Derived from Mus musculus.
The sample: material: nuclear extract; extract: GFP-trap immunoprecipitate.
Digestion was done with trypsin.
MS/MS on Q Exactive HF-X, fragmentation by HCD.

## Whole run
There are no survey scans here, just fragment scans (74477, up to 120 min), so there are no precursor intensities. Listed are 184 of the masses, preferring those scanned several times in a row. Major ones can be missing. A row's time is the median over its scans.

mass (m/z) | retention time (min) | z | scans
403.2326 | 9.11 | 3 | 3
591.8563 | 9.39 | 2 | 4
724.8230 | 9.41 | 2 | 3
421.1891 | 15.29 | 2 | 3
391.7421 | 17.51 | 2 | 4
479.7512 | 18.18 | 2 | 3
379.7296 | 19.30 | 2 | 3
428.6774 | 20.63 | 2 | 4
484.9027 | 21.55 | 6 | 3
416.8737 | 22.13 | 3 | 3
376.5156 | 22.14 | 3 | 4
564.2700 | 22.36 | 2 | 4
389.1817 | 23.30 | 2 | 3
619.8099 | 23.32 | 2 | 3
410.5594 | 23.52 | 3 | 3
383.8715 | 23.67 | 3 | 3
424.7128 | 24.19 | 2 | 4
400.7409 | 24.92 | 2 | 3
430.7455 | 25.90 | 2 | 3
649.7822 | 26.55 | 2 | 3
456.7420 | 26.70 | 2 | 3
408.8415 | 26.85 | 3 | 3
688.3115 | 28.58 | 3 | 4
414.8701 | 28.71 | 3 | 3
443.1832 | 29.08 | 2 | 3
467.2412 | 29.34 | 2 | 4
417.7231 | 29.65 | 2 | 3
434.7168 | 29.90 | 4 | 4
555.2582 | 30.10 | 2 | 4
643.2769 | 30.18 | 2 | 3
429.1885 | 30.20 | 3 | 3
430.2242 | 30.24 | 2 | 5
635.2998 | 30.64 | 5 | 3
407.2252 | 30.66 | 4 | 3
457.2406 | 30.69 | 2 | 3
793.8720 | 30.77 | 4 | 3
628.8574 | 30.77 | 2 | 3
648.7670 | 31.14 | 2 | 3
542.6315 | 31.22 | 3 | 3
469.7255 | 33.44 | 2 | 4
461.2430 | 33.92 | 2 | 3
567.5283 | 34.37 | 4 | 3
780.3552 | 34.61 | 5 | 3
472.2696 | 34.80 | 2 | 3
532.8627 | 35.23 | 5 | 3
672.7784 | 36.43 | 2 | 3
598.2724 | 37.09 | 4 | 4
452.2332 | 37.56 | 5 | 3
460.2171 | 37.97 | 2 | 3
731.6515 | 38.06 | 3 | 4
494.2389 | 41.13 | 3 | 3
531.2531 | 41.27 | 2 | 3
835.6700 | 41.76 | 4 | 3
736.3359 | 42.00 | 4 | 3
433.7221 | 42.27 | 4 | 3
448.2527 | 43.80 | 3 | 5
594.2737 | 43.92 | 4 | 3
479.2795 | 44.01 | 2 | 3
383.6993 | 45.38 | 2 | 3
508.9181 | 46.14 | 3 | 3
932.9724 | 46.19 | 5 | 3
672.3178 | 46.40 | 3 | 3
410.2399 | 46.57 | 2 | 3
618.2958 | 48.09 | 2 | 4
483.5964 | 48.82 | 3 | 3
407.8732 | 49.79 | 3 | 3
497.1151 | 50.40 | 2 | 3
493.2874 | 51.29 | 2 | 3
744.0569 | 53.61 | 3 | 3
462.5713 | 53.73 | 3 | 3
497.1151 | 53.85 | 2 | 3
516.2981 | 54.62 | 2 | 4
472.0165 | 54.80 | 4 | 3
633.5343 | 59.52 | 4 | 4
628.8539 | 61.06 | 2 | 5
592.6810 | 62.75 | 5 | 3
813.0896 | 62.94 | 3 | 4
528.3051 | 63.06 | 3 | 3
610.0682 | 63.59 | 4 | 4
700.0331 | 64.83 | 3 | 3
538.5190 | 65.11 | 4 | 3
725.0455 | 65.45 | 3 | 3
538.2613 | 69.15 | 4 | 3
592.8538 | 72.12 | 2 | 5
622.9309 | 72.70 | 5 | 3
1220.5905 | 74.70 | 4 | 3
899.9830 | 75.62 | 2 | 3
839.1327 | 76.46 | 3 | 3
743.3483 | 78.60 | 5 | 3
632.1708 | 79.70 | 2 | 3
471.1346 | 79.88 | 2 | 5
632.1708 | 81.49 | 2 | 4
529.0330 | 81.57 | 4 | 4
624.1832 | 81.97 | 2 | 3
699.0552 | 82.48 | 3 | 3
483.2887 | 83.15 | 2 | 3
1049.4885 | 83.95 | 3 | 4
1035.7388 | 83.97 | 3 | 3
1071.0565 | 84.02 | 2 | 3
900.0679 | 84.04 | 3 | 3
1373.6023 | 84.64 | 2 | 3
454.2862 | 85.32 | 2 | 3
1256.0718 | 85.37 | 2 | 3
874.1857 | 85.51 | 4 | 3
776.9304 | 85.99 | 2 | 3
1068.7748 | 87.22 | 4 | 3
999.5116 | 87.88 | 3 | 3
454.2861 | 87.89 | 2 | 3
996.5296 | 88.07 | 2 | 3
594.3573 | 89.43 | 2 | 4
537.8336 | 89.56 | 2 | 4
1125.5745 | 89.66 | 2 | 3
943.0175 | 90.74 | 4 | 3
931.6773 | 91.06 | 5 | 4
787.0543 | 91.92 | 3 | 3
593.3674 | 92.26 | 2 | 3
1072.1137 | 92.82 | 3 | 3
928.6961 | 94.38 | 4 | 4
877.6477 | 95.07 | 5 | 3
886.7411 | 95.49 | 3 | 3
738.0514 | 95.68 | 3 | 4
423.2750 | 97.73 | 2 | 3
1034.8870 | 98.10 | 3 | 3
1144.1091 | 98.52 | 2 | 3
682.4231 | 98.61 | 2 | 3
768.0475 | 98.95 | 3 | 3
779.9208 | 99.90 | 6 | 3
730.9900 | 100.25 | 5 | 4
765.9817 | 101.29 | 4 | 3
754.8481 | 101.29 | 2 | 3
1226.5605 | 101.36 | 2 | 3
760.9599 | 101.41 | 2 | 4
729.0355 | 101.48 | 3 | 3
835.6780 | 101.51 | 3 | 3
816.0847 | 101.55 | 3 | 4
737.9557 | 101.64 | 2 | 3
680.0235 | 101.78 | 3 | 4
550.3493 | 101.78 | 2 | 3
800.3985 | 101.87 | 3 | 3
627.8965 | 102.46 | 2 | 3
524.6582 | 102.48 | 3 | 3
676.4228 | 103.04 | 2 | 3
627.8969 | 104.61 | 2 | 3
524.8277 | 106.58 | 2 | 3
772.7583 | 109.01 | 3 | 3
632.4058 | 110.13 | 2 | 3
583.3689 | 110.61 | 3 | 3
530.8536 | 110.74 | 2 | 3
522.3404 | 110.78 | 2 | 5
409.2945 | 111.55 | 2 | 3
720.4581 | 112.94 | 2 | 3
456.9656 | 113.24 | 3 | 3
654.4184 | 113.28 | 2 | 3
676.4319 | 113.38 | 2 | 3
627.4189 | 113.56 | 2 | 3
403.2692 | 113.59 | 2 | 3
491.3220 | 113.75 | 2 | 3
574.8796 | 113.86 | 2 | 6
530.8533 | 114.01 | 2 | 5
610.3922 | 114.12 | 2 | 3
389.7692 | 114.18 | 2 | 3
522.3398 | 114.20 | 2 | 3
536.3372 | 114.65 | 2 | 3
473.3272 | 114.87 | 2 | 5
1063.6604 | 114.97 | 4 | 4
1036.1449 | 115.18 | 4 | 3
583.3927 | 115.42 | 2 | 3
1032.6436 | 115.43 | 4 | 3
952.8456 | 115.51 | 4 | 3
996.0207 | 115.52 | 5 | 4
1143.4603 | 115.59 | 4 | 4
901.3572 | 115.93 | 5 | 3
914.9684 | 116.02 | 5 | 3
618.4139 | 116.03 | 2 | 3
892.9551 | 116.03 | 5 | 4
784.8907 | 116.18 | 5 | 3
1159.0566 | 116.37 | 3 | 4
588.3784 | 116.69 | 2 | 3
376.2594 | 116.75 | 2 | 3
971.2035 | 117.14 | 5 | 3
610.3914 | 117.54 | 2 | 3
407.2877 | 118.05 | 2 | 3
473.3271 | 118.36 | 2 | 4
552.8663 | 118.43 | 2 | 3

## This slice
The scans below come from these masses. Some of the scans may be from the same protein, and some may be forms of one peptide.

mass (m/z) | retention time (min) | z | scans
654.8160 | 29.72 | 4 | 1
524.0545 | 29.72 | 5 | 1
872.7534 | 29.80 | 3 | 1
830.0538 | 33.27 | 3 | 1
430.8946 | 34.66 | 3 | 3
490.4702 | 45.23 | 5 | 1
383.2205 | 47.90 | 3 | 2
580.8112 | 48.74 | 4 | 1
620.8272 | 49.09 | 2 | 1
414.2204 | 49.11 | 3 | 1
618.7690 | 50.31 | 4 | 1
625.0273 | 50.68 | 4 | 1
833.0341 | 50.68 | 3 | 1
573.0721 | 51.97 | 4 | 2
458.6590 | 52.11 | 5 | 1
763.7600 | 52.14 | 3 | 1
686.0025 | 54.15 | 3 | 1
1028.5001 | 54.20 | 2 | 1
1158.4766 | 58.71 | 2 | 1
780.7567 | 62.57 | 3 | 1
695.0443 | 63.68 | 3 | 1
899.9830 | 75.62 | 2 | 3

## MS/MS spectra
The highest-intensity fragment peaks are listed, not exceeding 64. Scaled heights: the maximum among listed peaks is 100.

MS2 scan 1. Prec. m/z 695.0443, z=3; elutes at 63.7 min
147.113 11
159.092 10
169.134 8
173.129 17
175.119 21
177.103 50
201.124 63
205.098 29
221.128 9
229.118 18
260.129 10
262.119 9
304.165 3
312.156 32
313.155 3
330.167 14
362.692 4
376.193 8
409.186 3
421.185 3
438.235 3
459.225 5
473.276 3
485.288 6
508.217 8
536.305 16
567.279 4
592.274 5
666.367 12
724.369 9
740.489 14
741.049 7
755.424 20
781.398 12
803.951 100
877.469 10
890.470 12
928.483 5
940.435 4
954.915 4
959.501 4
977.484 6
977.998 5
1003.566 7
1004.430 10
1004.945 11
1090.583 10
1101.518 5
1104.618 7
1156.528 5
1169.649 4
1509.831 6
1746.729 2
Matched peaks: 175.12 (y1) | 201.12 (a2) | 229.12 (b2) | 312.16 (b3-18) | 330.17 (b3) | 438.24 (internal PPGSV) | 459.23 (b4-18) | 485.29 (y8^2+) | 567.28 (internal PPGSVE) | 740.49 (y6) | 755.42 (y14^2+) | 803.95 (y15^2+) | 877.47 (y16^2+) | 1169.65 (y10) | 1509.83 (y14)
Possible peptides:
1. DITFPPGSVEATQPVLKQR: highly likely, 90%
Source protein: AT-rich interactive domain-containing protein 1A (Arid1a, A2BH40)

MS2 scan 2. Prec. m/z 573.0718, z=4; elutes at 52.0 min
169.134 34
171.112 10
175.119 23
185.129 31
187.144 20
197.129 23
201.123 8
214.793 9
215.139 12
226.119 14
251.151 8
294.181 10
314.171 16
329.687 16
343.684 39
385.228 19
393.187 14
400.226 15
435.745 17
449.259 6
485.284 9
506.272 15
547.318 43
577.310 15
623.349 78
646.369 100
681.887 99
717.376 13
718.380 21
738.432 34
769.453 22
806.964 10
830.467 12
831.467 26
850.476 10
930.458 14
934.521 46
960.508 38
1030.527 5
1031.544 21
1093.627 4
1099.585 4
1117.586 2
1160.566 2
Matched peaks: 169.13 (internal PV-28) | 175.12 (y1) | 185.13 (internal IA) | 197.13 (internal PV) | 226.12 (b3) | 251.15 (internal HI) | 294.18 (internal PPV) | 385.23 (y6^2+) | 393.19 (internal PASH) | 449.26 (y7^2+) | 506.27 (internal PASHI) | 547.32 (y9^2+) | 577.31 (internal PASHIA) | 623.35 (y17^3+) | 646.37 (y11^2+) | 681.89 (y12^2+) | 738.43 (y13^2+) | 769.45 (y6) | 806.96 (y14^2+) | 850.48 (y15^2+) | 934.52 (y17^2+) | 1093.63 (y9)
Possible peptides:
1. AGPPVPASHIAPTPVQPPMIRR: almost certain, 99%
Source protein: AT-rich interactive domain-containing protein 1A (Arid1a, A2BH40)

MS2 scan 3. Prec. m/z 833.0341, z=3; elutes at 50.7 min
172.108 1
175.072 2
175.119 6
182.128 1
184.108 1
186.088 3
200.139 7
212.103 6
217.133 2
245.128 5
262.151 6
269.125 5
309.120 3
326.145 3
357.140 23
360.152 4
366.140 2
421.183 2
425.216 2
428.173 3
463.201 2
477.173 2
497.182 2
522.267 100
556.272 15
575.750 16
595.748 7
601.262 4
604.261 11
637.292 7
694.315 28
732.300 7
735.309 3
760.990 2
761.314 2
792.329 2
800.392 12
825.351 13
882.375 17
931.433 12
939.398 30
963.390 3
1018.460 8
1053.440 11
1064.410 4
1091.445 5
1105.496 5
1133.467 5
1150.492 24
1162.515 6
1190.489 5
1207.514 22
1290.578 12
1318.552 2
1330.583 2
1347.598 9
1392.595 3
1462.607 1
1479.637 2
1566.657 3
Matched peaks: 175.07 (internal SS) | 175.12 (y1) | 182.13 (b2-18) | 184.11 (internal PN-28) | 186.09 (internal GQ) | 200.14 (b2) | 212.10 (internal PN) | 217.13 (internal PF-28) | 245.13 (internal PF) | 262.15 (y2) | 269.13 (internal GPN) | 326.15 (internal GPNG) | 357.14 (internal PGSD) | 360.15 (internal DPF) | 425.22 (y3) | 463.20 (internal PFMS) | 522.27 (y4) | 556.27 (b6) | 575.75 (y11^2+) | 595.75 (y12-17^2+) | 601.26 (internal PGSDPF) | 604.26 (y12^2+) | 637.29 (y5) | 694.32 (y6) | 800.39 (b8) | 825.35 (y7) | 882.38 (y8) | 931.43 (b9) | 939.40 (y9) | 1018.46 (b10) | 1053.44 (y10) | 1105.50 (b11) | 1133.47 (y11-17) | 1150.49 (y11) | 1162.52 (b12) | 1190.49 (y12-17) | 1207.51 (y12) | 1290.58 (b13) | 1318.55 (y13-17) | 1330.58 (b14-17) | 1347.60 (b14) | 1392.60 (y14) | 1462.61 (y15-17) | 1479.64 (y15) | 1566.66 (y16)
Possible peptides:
1. KAPGSDPFMSSGQGPNGGMGDPYSR: almost certain, 99%
Source protein: AT-rich interactive domain-containing protein 1A (Arid1a, A2BH40)

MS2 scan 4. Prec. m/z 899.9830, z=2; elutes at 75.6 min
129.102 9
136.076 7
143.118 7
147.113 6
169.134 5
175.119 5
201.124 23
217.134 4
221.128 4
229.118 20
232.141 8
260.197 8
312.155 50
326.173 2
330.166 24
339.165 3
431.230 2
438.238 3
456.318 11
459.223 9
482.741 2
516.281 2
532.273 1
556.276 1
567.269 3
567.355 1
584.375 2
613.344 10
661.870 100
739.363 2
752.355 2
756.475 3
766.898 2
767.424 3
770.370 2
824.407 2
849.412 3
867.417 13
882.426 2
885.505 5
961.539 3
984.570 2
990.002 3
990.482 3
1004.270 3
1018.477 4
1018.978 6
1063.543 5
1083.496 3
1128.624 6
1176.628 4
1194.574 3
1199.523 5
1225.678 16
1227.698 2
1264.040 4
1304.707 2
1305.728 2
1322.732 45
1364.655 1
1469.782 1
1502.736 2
Compared with scan 1, this peptide measures about 284.16 Da lighter. Shared peaks include scan 1's b2 and b3. Moved by the same mass, divided by the ion's charge: scan 1's y6 to 456.32 (y4 here), y10 to 885.51 (y8 here), y14 to 1225.68 (y12 here), y14^2+ to 613.34 (y12^2+ here), y15^2+ to 661.87 (y13^2+ here).
Matched peaks: 129.10 (y1-18) | 147.11 (y1) | 201.12 (a2) | 229.12 (b2) | 260.20 (y2) | 312.16 (b3-18) | 330.17 (b3) | 339.17 (internal PPGS) | 438.24 (internal PPGSV) | 456.32 (y4) | 459.22 (b4-18) | 556.28 (b5-18) | 567.36 (y5-17) | 584.38 (y5) | 613.34 (y12^2+) | 661.87 (y13^2+) | 885.51 (y8) | 984.57 (y9) | 1128.62 (y11) | 1225.68 (y12) | 1322.73 (y13)
Possible peptides:
1. DITFPPGSVEATQPVLK: almost certain, 99%
Source protein: AT-rich interactive domain-containing protein 1A (Arid1a, A2BH40)

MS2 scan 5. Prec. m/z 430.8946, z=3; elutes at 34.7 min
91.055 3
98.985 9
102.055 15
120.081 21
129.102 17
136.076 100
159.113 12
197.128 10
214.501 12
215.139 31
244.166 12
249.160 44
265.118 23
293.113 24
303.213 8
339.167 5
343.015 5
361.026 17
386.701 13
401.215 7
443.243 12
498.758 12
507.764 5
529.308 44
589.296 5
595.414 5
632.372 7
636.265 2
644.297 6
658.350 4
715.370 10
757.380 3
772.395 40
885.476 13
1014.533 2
Matched peaks: 102.06 (immonium E) | 129.10 (y1-18) | 136.08 (immonium Y) | 249.16 (a2) | 265.12 (internal YE-28) | 293.11 (internal YE) | 303.21 (y2) | 386.70 (y7^2+) | 443.24 (y8^2+) | 498.76 (y9-18^2+) | 507.76 (y9^2+) | 529.31 (y4) | 589.30 (y10^2+) | 658.35 (y5) | 715.37 (y6) | 772.40 (y7) | 885.48 (y8)
Possible peptides:
1. LYELGGEPERK: almost certain, 99%
Source protein: AT-rich interactive domain-containing protein 1A (Arid1a, A2BH40)

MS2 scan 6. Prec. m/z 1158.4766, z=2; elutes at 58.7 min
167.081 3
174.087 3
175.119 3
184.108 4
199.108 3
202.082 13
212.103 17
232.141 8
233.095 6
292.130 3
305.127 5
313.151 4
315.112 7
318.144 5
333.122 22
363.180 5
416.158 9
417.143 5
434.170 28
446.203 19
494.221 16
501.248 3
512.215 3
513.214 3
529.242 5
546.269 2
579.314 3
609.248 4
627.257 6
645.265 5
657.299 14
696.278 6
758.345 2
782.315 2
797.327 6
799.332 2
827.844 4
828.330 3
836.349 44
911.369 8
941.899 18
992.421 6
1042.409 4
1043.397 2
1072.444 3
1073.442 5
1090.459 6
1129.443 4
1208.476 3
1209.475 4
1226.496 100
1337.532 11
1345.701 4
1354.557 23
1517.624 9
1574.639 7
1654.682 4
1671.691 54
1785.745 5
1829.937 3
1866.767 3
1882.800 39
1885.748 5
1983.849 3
Matched peaks: 174.09 (a2) | 175.12 (y1) | 184.11 (internal PN-28) | 199.11 (internal TP) | 202.08 (b2) | 212.10 (internal PN) | 232.14 (y2) | 233.10 (internal MT) | 292.13 (internal YQ) | 305.13 (a3) | 313.15 (internal TPN) | 315.11 (b3-18) | 318.14 (internal PGY) | 333.12 (b3) | 363.18 (y3) | 416.16 (b4-18) | 417.14 (b4-17) | 434.17 (b4) | 446.20 (internal PGYQ) | 494.22 (y4) | 513.21 (b5-18) | 529.24 (internal PNPGY) | 609.25 (y5) | 627.26 (b6-18) | 645.27 (b6) | 657.30 (internal PNPGYQ) | 696.28 (y6) | 782.32 (b8-17) | 797.33 (y7) | 799.33 (b8) | 827.84 (y15-17^2+) | 836.35 (y15^2+) | 911.37 (y8) | 941.90 (y17^2+) | 992.42 (y18^2+) | 1042.41 (y9) | 1072.44 (b10-18) | 1073.44 (b10-17) | 1090.46 (b10) | 1129.44 (y10) | 1208.48 (y11-18) | 1209.48 (y11-17) | 1226.50 (y11) | 1337.53 (y12-17) | 1354.56 (y12) | 1517.62 (y13) | 1574.64 (y14) | 1671.69 (y15) | 1785.75 (y16) | 1882.80 (y17) | 1983.85 (y18)
Possible peptides:
1. NSMTPNPGYQPSMNTSDMMGR: almost certain, 99%
Source protein: AT-rich interactive domain-containing protein 1A (Arid1a, A2BH40)

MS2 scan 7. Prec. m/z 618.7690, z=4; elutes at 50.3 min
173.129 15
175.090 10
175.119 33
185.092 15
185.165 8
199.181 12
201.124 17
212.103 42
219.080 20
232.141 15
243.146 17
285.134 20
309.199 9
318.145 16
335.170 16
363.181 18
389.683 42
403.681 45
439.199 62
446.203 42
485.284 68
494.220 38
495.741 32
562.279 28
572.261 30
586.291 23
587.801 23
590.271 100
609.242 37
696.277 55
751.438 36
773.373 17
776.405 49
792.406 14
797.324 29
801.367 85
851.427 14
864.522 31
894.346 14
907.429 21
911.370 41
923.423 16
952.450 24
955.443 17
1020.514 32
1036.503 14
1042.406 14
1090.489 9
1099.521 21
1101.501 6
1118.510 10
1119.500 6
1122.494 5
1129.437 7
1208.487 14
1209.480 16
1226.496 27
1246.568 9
Against scan 6, this peptide measures about 156.11 Da heavier. The peaks in common include scan 6's y4, y5, y6, y7, y8, y9, y10 and y11. Shifted by that mass: scan 6's b4 to 590.27 (b5 here), b6 to 801.37 (b7 here), b8 to 955.44 (b9 here), b10 to 1246.57 (b11 here).
Matched peaks: 175.12 (y1) | 185.09 (internal PS) | 212.10 (internal PN) | 219.08 (internal SM) | 232.14 (y2) | 318.15 (internal PGY) | 363.18 (y3) | 446.20 (internal PGYQ) | 494.22 (y4) | 562.28 (a5) | 572.26 (b5-18) | 590.27 (b5) | 609.24 (y5) | 696.28 (y6) | 773.37 (a7) | 797.32 (y7) | 801.37 (b7) | 894.35 (y8-17) | 911.37 (y8) | 955.44 (b9) | 1042.41 (y9) | 1118.51 (b10) | 1129.44 (y10) | 1208.49 (y11-18) | 1209.48 (y11-17) | 1226.50 (y11) | 1246.57 (b11)
Possible peptides:
1. RNSMTPNPGYQPSMNTSDMMGR: almost certain, 99%
Source protein: AT-rich interactive domain-containing protein 1A (Arid1a, A2BH40)

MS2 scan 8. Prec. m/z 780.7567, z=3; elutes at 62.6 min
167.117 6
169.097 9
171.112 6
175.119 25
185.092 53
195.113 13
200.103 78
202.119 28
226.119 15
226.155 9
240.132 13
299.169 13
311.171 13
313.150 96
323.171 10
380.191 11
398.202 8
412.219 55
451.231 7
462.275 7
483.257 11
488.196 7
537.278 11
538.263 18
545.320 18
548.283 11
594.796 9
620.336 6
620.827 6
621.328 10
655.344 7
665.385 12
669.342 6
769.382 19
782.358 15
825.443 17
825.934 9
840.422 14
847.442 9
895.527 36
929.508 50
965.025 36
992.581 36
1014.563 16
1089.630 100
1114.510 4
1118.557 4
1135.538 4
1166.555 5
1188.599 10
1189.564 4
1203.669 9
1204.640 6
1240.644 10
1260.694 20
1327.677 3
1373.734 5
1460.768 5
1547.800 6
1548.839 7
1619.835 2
Matched peaks: 167.12 (internal PP-28) | 169.10 (internal AP) | 171.11 (internal VA) | 185.09 (b2) | 195.11 (internal PP) | 200.10 (internal AQ) | 240.13 (internal APA) | 299.17 (internal AQV) | 311.17 (internal APAA) | 313.15 (b3) | 398.20 (internal PAAAS) | 412.22 (b4) | 483.26 (b5) | 545.32 (y10^2+) | 621.33 (internal PPPSEL) | 895.53 (y8) | 929.51 (y19^2+) | 965.03 (y20^2+) | 992.58 (y9) | 1014.56 (y21^2+) | 1089.63 (y10) | 1203.67 (y11) | 1260.69 (y12)
Possible peptides:
1. (+42.01)-AAQVAPAAASSLGNPPPPPSELKK: highly likely, 90%
Source protein: AT-rich interactive domain-containing protein 1A (Arid1a, A2BH40)

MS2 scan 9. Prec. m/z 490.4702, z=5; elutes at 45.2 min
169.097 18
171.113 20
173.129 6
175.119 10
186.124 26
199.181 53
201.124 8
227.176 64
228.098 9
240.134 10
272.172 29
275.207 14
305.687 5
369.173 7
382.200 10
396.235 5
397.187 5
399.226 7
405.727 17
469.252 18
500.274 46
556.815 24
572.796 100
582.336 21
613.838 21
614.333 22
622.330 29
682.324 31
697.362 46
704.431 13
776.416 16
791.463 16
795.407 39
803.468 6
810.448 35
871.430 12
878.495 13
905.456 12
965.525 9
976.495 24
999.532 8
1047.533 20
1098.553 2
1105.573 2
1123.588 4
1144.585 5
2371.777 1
Matched peaks: 275.21 (y2) | 396.24 (y8^2+) | 500.27 (b8^2+) | 556.82 (b9^2+) | 613.84 (b10^2+) | 704.43 (y7) | 791.46 (y8) | 878.50 (y9) | 965.53 (y10) | 999.53 (b8) | 1105.57 (y12-18) | 1123.59 (y12)
Possible peptides:
1. KWRELATNLNVGTSSSAASSLKK: highly likely, 90%
Source protein: AT-rich interactive domain-containing protein 1A (Arid1a, A2BH40) (or a close relative)
Probably mixed in: GLLDLGHAGK/2 at m/z 490.78, with 171.11 (b2) | 399.23 (b4) | 469.25 (y5) | 582.34 (y6) | 697.36 (y7) | 810.45 (y8)

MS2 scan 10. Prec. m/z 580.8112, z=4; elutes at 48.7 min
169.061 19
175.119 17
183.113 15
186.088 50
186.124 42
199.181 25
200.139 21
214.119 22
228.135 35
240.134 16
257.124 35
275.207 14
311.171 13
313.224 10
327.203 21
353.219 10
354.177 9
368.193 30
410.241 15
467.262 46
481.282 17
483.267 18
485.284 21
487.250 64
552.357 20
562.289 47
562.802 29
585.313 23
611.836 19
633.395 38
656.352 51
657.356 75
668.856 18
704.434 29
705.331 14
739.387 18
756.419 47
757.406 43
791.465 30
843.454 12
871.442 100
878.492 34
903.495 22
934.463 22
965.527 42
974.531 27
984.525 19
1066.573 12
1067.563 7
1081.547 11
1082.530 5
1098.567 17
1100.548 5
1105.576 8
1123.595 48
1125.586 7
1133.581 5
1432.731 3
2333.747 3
Against scan 9, the neutral mass is about 128.10 Da lighter. The peaks in common include that scan's y2, y7, y8, y9, y10 and y12. Shifted by that mass: scan 9's b8 to 871.44 (b7 here).
Matched peaks: 275.21 (y2) | 327.20 (internal LNV) | 483.27 (y10^2+) | 585.31 (b4) | 611.84 (y13^2+) | 633.40 (y6) | 656.35 (b5) | 668.86 (y14^2+) | 704.43 (y7) | 739.39 (b6-18) | 757.41 (b6) | 791.47 (y8) | 871.44 (b7) | 878.49 (y9) | 965.53 (y10) | 984.53 (b8) | 1066.57 (y11) | 1081.55 (b9-17) | 1098.57 (b9) | 1105.58 (y12-18) | 1123.60 (y12)
Possible peptides:
1. WRELATNLNVGTSSSAASSLKK: almost certain, 99%
Source protein: AT-rich interactive domain-containing protein 1A (Arid1a, A2BH40) (or a close relative)
Probably mixed in: GQAFVGLPNEK/2 at m/z 580.31, with 186.09 (b2) | 257.12 (b3) | 487.25 (y4) | 657.36 (y6) | 756.42 (y7) | 903.50 (y8) | 974.53 (y9)

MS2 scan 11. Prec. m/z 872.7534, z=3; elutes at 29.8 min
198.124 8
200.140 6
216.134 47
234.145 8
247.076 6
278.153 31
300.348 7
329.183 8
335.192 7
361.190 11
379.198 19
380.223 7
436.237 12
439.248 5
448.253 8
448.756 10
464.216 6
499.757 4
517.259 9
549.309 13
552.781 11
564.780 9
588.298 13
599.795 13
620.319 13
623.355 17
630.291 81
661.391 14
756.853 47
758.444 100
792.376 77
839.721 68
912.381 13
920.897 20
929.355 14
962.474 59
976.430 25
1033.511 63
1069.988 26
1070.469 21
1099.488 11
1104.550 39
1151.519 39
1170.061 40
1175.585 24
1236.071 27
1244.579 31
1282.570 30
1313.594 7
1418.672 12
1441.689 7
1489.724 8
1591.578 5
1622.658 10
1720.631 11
Matched peaks: 200.14 (b2) | 278.15 (y2) | 329.18 (b3) | 464.22 (y4) | 499.76 (b8^2+) | 517.26 (y10^2+) | 552.78 (y11^2+) | 588.30 (y12^2+) | 599.80 (b10^2+) | 620.32 (y5) | 756.85 (b14^2+) | 792.38 (b15^2+) | 962.47 (y9) | 1033.51 (y10) | 1104.55 (y11) | 1170.06 (b23^2+) | 1175.59 (y12) | 1236.07 (y24-17^2+) | 1244.58 (y24^2+) | 1418.67 (y15) | 1489.72 (y16)
Possible peptides:
1. KAEQQQREEAGGEAAAAAAERGEMK: almost certain, 99%
Source protein: AT-rich interactive domain-containing protein 1A (Arid1a, A2BH40)

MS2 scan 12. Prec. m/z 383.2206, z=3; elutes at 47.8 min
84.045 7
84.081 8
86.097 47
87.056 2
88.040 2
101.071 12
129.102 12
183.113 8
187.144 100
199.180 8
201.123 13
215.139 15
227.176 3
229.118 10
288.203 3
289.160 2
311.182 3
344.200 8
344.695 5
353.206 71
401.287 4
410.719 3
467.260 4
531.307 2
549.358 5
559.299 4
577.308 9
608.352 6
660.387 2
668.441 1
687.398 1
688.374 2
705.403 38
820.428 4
Matched peaks: 84.08 (immonium K-17) | 86.10 (immonium L/I) | 88.04 (immonium D) | 129.10 (y1-18) | 187.14 (a2) | 199.18 (internal LL-28) | 201.12 (internal LD-28) | 215.14 (b2) | 227.18 (internal LL) | 229.12 (internal LD) | 311.18 (internal PGR) | 344.20 (y6-18^2+) | 344.70 (y6-17^2+) | 353.21 (y6^2+) | 410.72 (y7^2+) | 467.26 (y8^2+) | 559.30 (internal PGRFT) | 608.35 (y5) | 687.40 (y6-18) | 688.37 (y6-17) | 705.40 (y6) | 820.43 (y7)
Possible peptides:
1. TLLDPGRFTK: highly likely, 90%
Source protein: AT-rich interactive domain-containing protein 1A (Arid1a, A2BH40)

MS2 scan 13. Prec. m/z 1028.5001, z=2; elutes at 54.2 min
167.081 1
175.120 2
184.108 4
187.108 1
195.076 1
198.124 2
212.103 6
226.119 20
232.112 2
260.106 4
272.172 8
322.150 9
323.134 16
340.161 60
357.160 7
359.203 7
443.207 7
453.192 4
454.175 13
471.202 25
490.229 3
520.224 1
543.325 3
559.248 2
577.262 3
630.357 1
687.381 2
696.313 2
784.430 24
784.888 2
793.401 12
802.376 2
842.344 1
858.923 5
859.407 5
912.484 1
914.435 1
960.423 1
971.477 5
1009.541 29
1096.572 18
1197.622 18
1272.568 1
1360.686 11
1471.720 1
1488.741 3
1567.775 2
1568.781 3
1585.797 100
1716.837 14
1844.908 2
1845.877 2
Matched peaks: 175.12 (y1) | 184.11 (a2) | 195.08 (b2-17) | 198.12 (internal PQ-28) | 212.10 (b2) | 226.12 (internal PQ) | 232.11 (internal QM-28) | 260.11 (internal QM) | 272.17 (y2) | 322.15 (b3-18) | 323.13 (b3-17) | 340.16 (b3) | 357.16 (internal PQM) | 359.20 (y3) | 443.21 (a4) | 453.19 (b4-18) | 454.18 (b4-17) | 471.20 (b4) | 490.23 (internal PQYT) | 520.22 (internal MPQY) | 543.33 (y5) | 577.26 (internal PQYTS) | 630.36 (y6) | 687.38 (y7) | 696.31 (b6) | 784.43 (y8) | 784.89 (y15-17^2+) | 793.40 (y15^2+) | 842.34 (b7-17) | 858.92 (y16^2+) | 912.48 (y9) | 914.44 (y17-17^2+) | 960.42 (b8) | 971.48 (y18^2+) | 1009.54 (y10) | 1096.57 (y11) | 1197.62 (y12) | 1272.57 (b11) | 1360.69 (y13) | 1471.72 (y14-17) | 1488.74 (y14) | 1567.78 (y15-18) | 1568.78 (y15-17) | 1585.80 (y15) | 1716.84 (y16) | 1844.91 (y17)
Possible peptides:
1. NPQMPQYTSPQPGSALSPR: almost certain, 99%
Source protein: AT-rich interactive domain-containing protein 1A (Arid1a, A2BH40)

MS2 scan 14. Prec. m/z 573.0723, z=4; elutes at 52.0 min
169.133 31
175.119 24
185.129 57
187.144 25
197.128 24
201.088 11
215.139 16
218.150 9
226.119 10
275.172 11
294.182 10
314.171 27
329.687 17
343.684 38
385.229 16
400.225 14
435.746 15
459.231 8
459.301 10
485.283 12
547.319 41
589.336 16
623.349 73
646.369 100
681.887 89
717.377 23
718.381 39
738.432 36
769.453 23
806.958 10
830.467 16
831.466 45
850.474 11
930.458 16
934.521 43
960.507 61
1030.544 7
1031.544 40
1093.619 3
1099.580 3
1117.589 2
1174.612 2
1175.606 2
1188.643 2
Same precursor as scan 2 and at about the same time. Recurring here: that scan's y9^2+, y11^2+, y12^2+, y13^2+, y14^2+, y15^2+, y17^2+ and y17^3+.
Matched peaks: 169.13 (internal PV-28) | 175.12 (y1) | 185.13 (internal IA) | 197.13 (internal PV) | 226.12 (b3) | 294.18 (internal PPV) | 385.23 (y6^2+) | 547.32 (y9^2+) | 623.35 (y17^3+) | 646.37 (y11^2+) | 681.89 (y12^2+) | 738.43 (y13^2+) | 769.45 (y6) | 806.96 (y14^2+) | 850.47 (y15^2+) | 934.52 (y17^2+)
Possible peptides:
1. AGPPVPASHIAPTPVQPPMIRR: highly likely, 90%
Source protein: AT-rich interactive domain-containing protein 1A (Arid1a, A2BH40)

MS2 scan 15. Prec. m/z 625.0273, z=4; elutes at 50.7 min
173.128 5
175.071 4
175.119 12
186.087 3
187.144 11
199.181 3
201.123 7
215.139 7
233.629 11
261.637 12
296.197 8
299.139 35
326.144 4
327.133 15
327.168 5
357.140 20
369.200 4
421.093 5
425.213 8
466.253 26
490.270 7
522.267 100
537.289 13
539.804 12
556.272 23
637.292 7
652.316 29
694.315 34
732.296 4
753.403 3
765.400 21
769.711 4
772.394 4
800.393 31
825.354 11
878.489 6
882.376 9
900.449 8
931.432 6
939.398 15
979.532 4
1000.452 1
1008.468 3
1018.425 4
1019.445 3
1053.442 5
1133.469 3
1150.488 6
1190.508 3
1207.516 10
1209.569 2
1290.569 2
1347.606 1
The same neutral mass as scan 3, in a different charge state and at about the same time. Shared peaks include that scan's y5, y6, y7, y8, y9, y10, y11 and y12.
Matched peaks: 175.07 (internal SS) | 175.12 (y1) | 186.09 (internal GQ) | 261.64 (y4^2+) | 326.14 (internal GPNG) | 327.17 (b7^2+) | 357.14 (internal PGSD) | 425.21 (y3) | 522.27 (y4) | 556.27 (b6) | 637.29 (y5) | 694.32 (y6) | 772.39 (a8) | 800.39 (b8) | 825.35 (y7) | 882.38 (y8) | 931.43 (b9) | 939.40 (y9) | 1000.45 (b10-18) | 1053.44 (y10) | 1133.47 (y11-17) | 1150.49 (y11) | 1207.52 (y12) | 1290.57 (b13) | 1347.61 (b14)
Possible peptides:
1. KAPGSDPFMSSGQGPNGGMGDPYSR: almost certain, 99%
Source protein: AT-rich interactive domain-containing protein 1A (Arid1a, A2BH40)

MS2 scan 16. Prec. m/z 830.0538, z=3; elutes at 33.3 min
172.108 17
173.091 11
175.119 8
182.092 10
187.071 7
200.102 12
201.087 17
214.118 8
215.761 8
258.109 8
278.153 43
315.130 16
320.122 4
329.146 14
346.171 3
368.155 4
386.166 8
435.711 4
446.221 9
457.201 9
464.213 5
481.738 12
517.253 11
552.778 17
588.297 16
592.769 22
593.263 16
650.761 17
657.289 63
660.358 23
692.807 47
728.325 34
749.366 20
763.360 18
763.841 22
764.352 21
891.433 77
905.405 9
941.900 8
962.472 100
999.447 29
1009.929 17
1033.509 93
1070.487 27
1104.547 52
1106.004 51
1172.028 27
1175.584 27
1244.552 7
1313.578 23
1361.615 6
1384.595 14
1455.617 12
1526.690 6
Relative to scan 11, this peptide measures about 128.10 Da lighter. The peaks in common include scan 11's y4, y9, y10, y10^2+, y11, y11^2+, y12 and y12^2+. Shifted by that mass, divided by the ion's charge: that scan's b3 to 201.09 (b2 here), b8^2+ to 435.71 (b7^2+ here), b14^2+ to 692.81 (b13^2+ here), b15^2+ to 728.33 (b14^2+ here), b23^2+ to 1106.00 (b22^2+ here).
Matched peaks: 173.09 (a2) | 187.07 (internal GE) | 201.09 (b2) | 214.12 (internal AAA) | 258.11 (internal EQ) | 278.15 (y2) | 315.13 (internal EAGG) | 329.15 (b3) | 368.16 (internal EQQ-18) | 386.17 (internal EQQ) | 435.71 (b7^2+) | 446.22 (y8^2+) | 457.20 (b4) | 464.21 (y4) | 481.74 (y9^2+) | 517.25 (y10^2+) | 552.78 (y11^2+) | 588.30 (y12^2+) | 592.77 (b11^2+) | 657.29 (b12^2+) | 692.81 (b13^2+) | 728.33 (b14^2+) | 749.37 (y6) | 763.36 (y22^3+) | 763.84 (b15^2+) | 891.43 (y8) | 962.47 (y9) | 999.45 (b8) | 1033.51 (y10) | 1070.49 (b9) | 1104.55 (y11) | 1106.00 (b22^2+) | 1175.58 (y12) | 1313.58 (b12) | 1384.60 (b13) | 1526.69 (b15)
Possible peptides:
1. AEQQQREEAGGEAAAAAAERGEMK: almost certain, 99%
Source protein: AT-rich interactive domain-containing protein 1A (Arid1a, A2BH40)

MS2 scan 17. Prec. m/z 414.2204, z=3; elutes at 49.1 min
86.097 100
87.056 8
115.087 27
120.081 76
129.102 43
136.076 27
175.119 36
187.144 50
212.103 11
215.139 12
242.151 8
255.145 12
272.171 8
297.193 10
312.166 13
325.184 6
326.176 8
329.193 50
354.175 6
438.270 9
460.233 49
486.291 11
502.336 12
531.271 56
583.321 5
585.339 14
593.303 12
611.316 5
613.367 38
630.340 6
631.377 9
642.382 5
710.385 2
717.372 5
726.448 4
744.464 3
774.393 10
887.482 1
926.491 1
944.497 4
Matched peaks: 86.10 (immonium L/I) | 115.09 (a2) | 175.12 (y1) | 212.10 (internal GPG) | 255.15 (y2-17) | 272.17 (y2) | 312.17 (y3-17) | 325.18 (internal GPGL) | 329.19 (y3) | 354.18 (b5) | 460.23 (y4) | 531.27 (y5) | 583.32 (a8) | 593.30 (b8-18) | 611.32 (b8) | 630.34 (y6) | 710.39 (b9) | 717.37 (y7) | 774.39 (y8) | 887.48 (y9) | 926.49 (y10-18) | 944.50 (y10)
Possible peptides:
1. AAGPGLGSVAMGPR: almost certain, 99%
Source protein: AT-rich interactive domain-containing protein 1A (Arid1a, A2BH40)

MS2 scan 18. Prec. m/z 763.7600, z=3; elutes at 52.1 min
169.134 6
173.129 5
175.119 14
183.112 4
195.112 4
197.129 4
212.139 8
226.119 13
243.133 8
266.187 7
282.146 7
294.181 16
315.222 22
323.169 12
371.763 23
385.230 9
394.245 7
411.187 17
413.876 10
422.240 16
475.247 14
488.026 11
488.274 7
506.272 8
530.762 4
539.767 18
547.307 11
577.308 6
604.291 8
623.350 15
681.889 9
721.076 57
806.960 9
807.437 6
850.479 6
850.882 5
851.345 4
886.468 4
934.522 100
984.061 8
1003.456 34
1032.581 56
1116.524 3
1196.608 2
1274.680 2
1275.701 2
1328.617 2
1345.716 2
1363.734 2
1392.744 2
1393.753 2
The same neutral mass as scan 2, in a different charge state and at about the same time. Shared peaks include that scan's b3, y1, y6^2+, y12^2+, y14^2+, y15^2+ and y17^2+.
Matched peaks: 169.13 (internal PV-28) | 175.12 (y1) | 195.11 (internal PP) | 197.13 (internal PV) | 226.12 (b3) | 294.18 (internal PPV) | 323.17 (b4) | 385.23 (y6^2+) | 394.25 (a5) | 422.24 (b5) | 506.27 (internal PASHI) | 577.31 (internal PASHIA) | 681.89 (y12^2+) | 721.08 (y20^3+) | 806.96 (y14^2+) | 850.48 (y15^2+) | 934.52 (y17^2+) | 984.06 (y18^2+) | 1032.58 (y19^2+)
Possible peptides:
1. AGPPVPASHIAPTPVQPPMIRR: highly likely, 90%
Source protein: AT-rich interactive domain-containing protein 1A (Arid1a, A2BH40)

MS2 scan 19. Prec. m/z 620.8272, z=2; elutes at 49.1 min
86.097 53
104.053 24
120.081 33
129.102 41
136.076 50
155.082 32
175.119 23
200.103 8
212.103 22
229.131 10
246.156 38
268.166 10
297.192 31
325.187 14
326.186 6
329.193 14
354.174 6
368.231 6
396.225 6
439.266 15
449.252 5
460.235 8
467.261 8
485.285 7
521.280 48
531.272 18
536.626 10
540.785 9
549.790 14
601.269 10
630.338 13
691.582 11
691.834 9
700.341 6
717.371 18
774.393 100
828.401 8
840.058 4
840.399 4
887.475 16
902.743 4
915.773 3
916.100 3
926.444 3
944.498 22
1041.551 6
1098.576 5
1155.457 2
The same neutral mass as scan 17, at another charge and at about the same time. Shared peaks include scan 17's y3, y4, y5, y6, y7, y8, y9 and y10.
Matched peaks: 86.10 (immonium L/I) | 104.05 (immonium M) | 155.08 (internal GP) | 175.12 (y1) | 200.10 (b3) | 212.10 (internal GPG) | 268.17 (internal PGL) | 325.19 (internal GPGL) | 329.19 (y3) | 354.17 (b5) | 439.27 (a6) | 449.25 (b6-18) | 460.24 (y4) | 467.26 (b6) | 521.28 (y11^2+) | 531.27 (y5) | 540.79 (y12-18^2+) | 549.79 (y12^2+) | 630.34 (y6) | 700.34 (y7-17) | 717.37 (y7) | 774.39 (y8) | 887.48 (y9) | 944.50 (y10) | 1041.55 (y11) | 1098.58 (y12)
Possible peptides:
1. AAGPGLGSVAMGPR: almost certain, 99%
Source protein: AT-rich interactive domain-containing protein 1A (Arid1a, A2BH40)

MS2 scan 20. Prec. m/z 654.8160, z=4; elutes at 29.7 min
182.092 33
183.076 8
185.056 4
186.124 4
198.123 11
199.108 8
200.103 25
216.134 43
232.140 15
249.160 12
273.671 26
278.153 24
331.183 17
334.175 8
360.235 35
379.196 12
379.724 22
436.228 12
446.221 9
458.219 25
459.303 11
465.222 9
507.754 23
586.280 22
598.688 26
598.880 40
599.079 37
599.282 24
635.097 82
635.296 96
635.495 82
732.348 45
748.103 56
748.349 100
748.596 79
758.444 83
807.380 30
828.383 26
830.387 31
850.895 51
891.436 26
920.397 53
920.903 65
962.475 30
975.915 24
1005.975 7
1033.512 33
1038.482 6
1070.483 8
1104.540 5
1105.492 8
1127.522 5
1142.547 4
Same neutral mass as scan 11, in a different charge state and at about the same time. Shared peaks include scan 11's y2, y9, y10 and y11.
Matched peaks: 278.15 (y2) | 446.22 (y8^2+) | 635.30 (y19^3+) | 748.35 (b14-17^2+) | 891.44 (y8) | 962.48 (y9) | 1033.51 (y10) | 1104.54 (y11)
Possible peptides:
1. KAEQQQREEAGGEAAAAAAERGEMK: highly likely, 90%
Source protein: AT-rich interactive domain-containing protein 1A (Arid1a, A2BH40)

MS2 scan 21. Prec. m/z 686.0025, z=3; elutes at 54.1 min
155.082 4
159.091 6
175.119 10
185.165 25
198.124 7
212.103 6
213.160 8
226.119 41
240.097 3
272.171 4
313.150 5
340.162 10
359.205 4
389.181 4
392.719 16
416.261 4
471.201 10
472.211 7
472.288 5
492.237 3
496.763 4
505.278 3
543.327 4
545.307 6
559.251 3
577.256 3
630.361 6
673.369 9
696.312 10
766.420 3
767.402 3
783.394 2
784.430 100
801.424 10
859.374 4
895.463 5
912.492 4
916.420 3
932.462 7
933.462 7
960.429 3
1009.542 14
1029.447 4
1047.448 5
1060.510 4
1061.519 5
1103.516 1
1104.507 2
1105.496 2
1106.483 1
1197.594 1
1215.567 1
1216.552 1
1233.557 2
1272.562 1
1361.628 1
The same neutral mass as scan 13, in a different charge state and at about the same time. Recurring here: that scan's y1, y2, y3, y5, y6, y8, y9 and y10.
Matched peaks: 155.08 (internal PG) | 175.12 (y1) | 198.12 (internal PQ-28) | 212.10 (b2) | 226.12 (internal PQ) | 272.17 (y2) | 313.15 (internal SPQ) | 340.16 (b3) | 359.21 (y3) | 389.18 (internal PQY) | 392.72 (y8^2+) | 471.20 (b4) | 472.29 (y4) | 496.76 (y10-17^2+) | 505.28 (y10^2+) | 543.33 (y5) | 630.36 (y6) | 696.31 (b6) | 766.42 (y8-18) | 767.40 (y8-17) | 784.43 (y8) | 859.37 (b7) | 895.46 (y9-17) | 912.49 (y9) | 960.43 (b8) | 1009.54 (y10) | 1029.45 (b9-18) | 1047.45 (b9) | 1272.56 (b11)
Possible peptides:
1. NPQMPQYTSPQPGSALSPR: almost certain, 99%
Source protein: AT-rich interactive domain-containing protein 1A (Arid1a, A2BH40)

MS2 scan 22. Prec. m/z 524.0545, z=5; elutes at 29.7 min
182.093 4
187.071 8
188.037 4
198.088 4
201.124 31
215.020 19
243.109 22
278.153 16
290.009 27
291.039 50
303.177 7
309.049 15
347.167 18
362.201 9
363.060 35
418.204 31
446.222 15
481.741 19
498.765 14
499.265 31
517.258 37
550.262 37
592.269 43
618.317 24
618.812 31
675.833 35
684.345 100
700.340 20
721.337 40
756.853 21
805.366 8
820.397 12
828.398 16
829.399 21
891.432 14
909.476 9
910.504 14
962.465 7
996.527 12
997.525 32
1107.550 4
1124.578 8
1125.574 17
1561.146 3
The same neutral mass as scan 20, in a different charge state and at about the same time. Shared peaks include that scan's y2, y8, y8^2+ and y9.
Matched peaks: 278.15 (y2) | 446.22 (y8^2+) | 481.74 (y9^2+) | 517.26 (y10^2+) | 721.34 (b13^2+) | 756.85 (b14^2+) | 820.40 (y7) | 891.43 (y8) | 962.47 (y9)
Possible peptides:
1. KAEQQQREEAGGEAAAAAAERGEMK: highly likely, 90%
Source protein: AT-rich interactive domain-containing protein 1A (Arid1a, A2BH40)

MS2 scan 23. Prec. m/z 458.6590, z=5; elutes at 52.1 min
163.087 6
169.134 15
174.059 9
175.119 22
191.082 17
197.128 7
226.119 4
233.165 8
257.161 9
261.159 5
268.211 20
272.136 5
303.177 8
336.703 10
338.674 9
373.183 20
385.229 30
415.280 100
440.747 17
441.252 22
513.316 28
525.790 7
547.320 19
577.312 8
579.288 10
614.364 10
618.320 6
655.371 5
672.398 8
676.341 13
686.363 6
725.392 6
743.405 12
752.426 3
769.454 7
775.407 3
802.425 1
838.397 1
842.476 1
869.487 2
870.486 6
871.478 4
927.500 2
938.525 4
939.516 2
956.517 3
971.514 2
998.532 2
Same neutral mass as scan 18, in a different charge state and at about the same time. Shared peaks include that scan's b3, y1 and y6^2+.
Matched peaks: 175.12 (y1) | 226.12 (b3) | 336.70 (y5^2+) | 385.23 (y6^2+) | 440.75 (y7-17^2+) | 547.32 (y9^2+) | 577.31 (internal PASHIA) | 655.37 (y5-17) | 672.40 (y5) | 752.43 (y6-17) | 769.45 (y6) | 927.50 (b10) | 971.51 (b20-17^2+) | 998.53 (b11)
Possible peptides:
1. AGPPVPASHIAPTPVQPPMIRR: highly likely, 90%
Source protein: AT-rich interactive domain-containing protein 1A (Arid1a, A2BH40)

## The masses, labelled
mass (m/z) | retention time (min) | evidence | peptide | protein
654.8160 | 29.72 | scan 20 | KAEQQQREEAGGEAAAAAAERGEMK | Arid1a
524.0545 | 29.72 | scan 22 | KAEQQQREEAGGEAAAAAAERGEMK | Arid1a
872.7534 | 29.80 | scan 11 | KAEQQQREEAGGEAAAAAAERGEMK | Arid1a
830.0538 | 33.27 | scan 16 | AEQQQREEAGGEAAAAAAERGEMK | Arid1a
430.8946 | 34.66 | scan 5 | LYELGGEPERK | Arid1a
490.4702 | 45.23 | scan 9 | KWRELATNLNVGTSSSAASSLKK | Arid1a (or a close relative)
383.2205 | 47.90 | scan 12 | TLLDPGRFTK | Arid1a
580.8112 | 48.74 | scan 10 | WRELATNLNVGTSSSAASSLKK | Arid1a (or a close relative)
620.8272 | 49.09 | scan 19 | AAGPGLGSVAMGPR | Arid1a
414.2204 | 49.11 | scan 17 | AAGPGLGSVAMGPR | Arid1a
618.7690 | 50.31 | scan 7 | RNSMTPNPGYQPSMNTSDMMGR | Arid1a
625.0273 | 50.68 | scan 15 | KAPGSDPFMSSGQGPNGGMGDPYSR | Arid1a
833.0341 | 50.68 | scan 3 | KAPGSDPFMSSGQGPNGGMGDPYSR | Arid1a
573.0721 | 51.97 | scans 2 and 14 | AGPPVPASHIAPTPVQPPMIRR | Arid1a
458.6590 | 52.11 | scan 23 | AGPPVPASHIAPTPVQPPMIRR | Arid1a
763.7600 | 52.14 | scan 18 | AGPPVPASHIAPTPVQPPMIRR | Arid1a
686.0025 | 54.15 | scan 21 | NPQMPQYTSPQPGSALSPR | Arid1a
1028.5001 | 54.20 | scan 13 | NPQMPQYTSPQPGSALSPR | Arid1a
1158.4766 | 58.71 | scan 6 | NSMTPNPGYQPSMNTSDMMGR | Arid1a
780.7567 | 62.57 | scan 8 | (+42.01)-AAQVAPAAASSLGNPPPPPSELKK | Arid1a
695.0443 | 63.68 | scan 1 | DITFPPGSVEATQPVLKQR | Arid1a
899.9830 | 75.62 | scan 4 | DITFPPGSVEATQPVLK | Arid1a

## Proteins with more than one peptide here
- Scans 1, 2, 3, 4, 5, 6, 7, 8, 9, 10, 11, 12, 13, 14, 15, 16, 17, 18, 19, 20, 21, 22 and 23: 15 peptides of AT-rich interactive domain-containing protein 1A (Arid1a, A2BH40). These scans cover residues 2-49, 757-775, 1012-1022, 1073-1095, 1203-1224, 1239-1277, 1617-1657 and 1744-1753 of its 2283 residues. 2 of the peptides could also come from a close relative.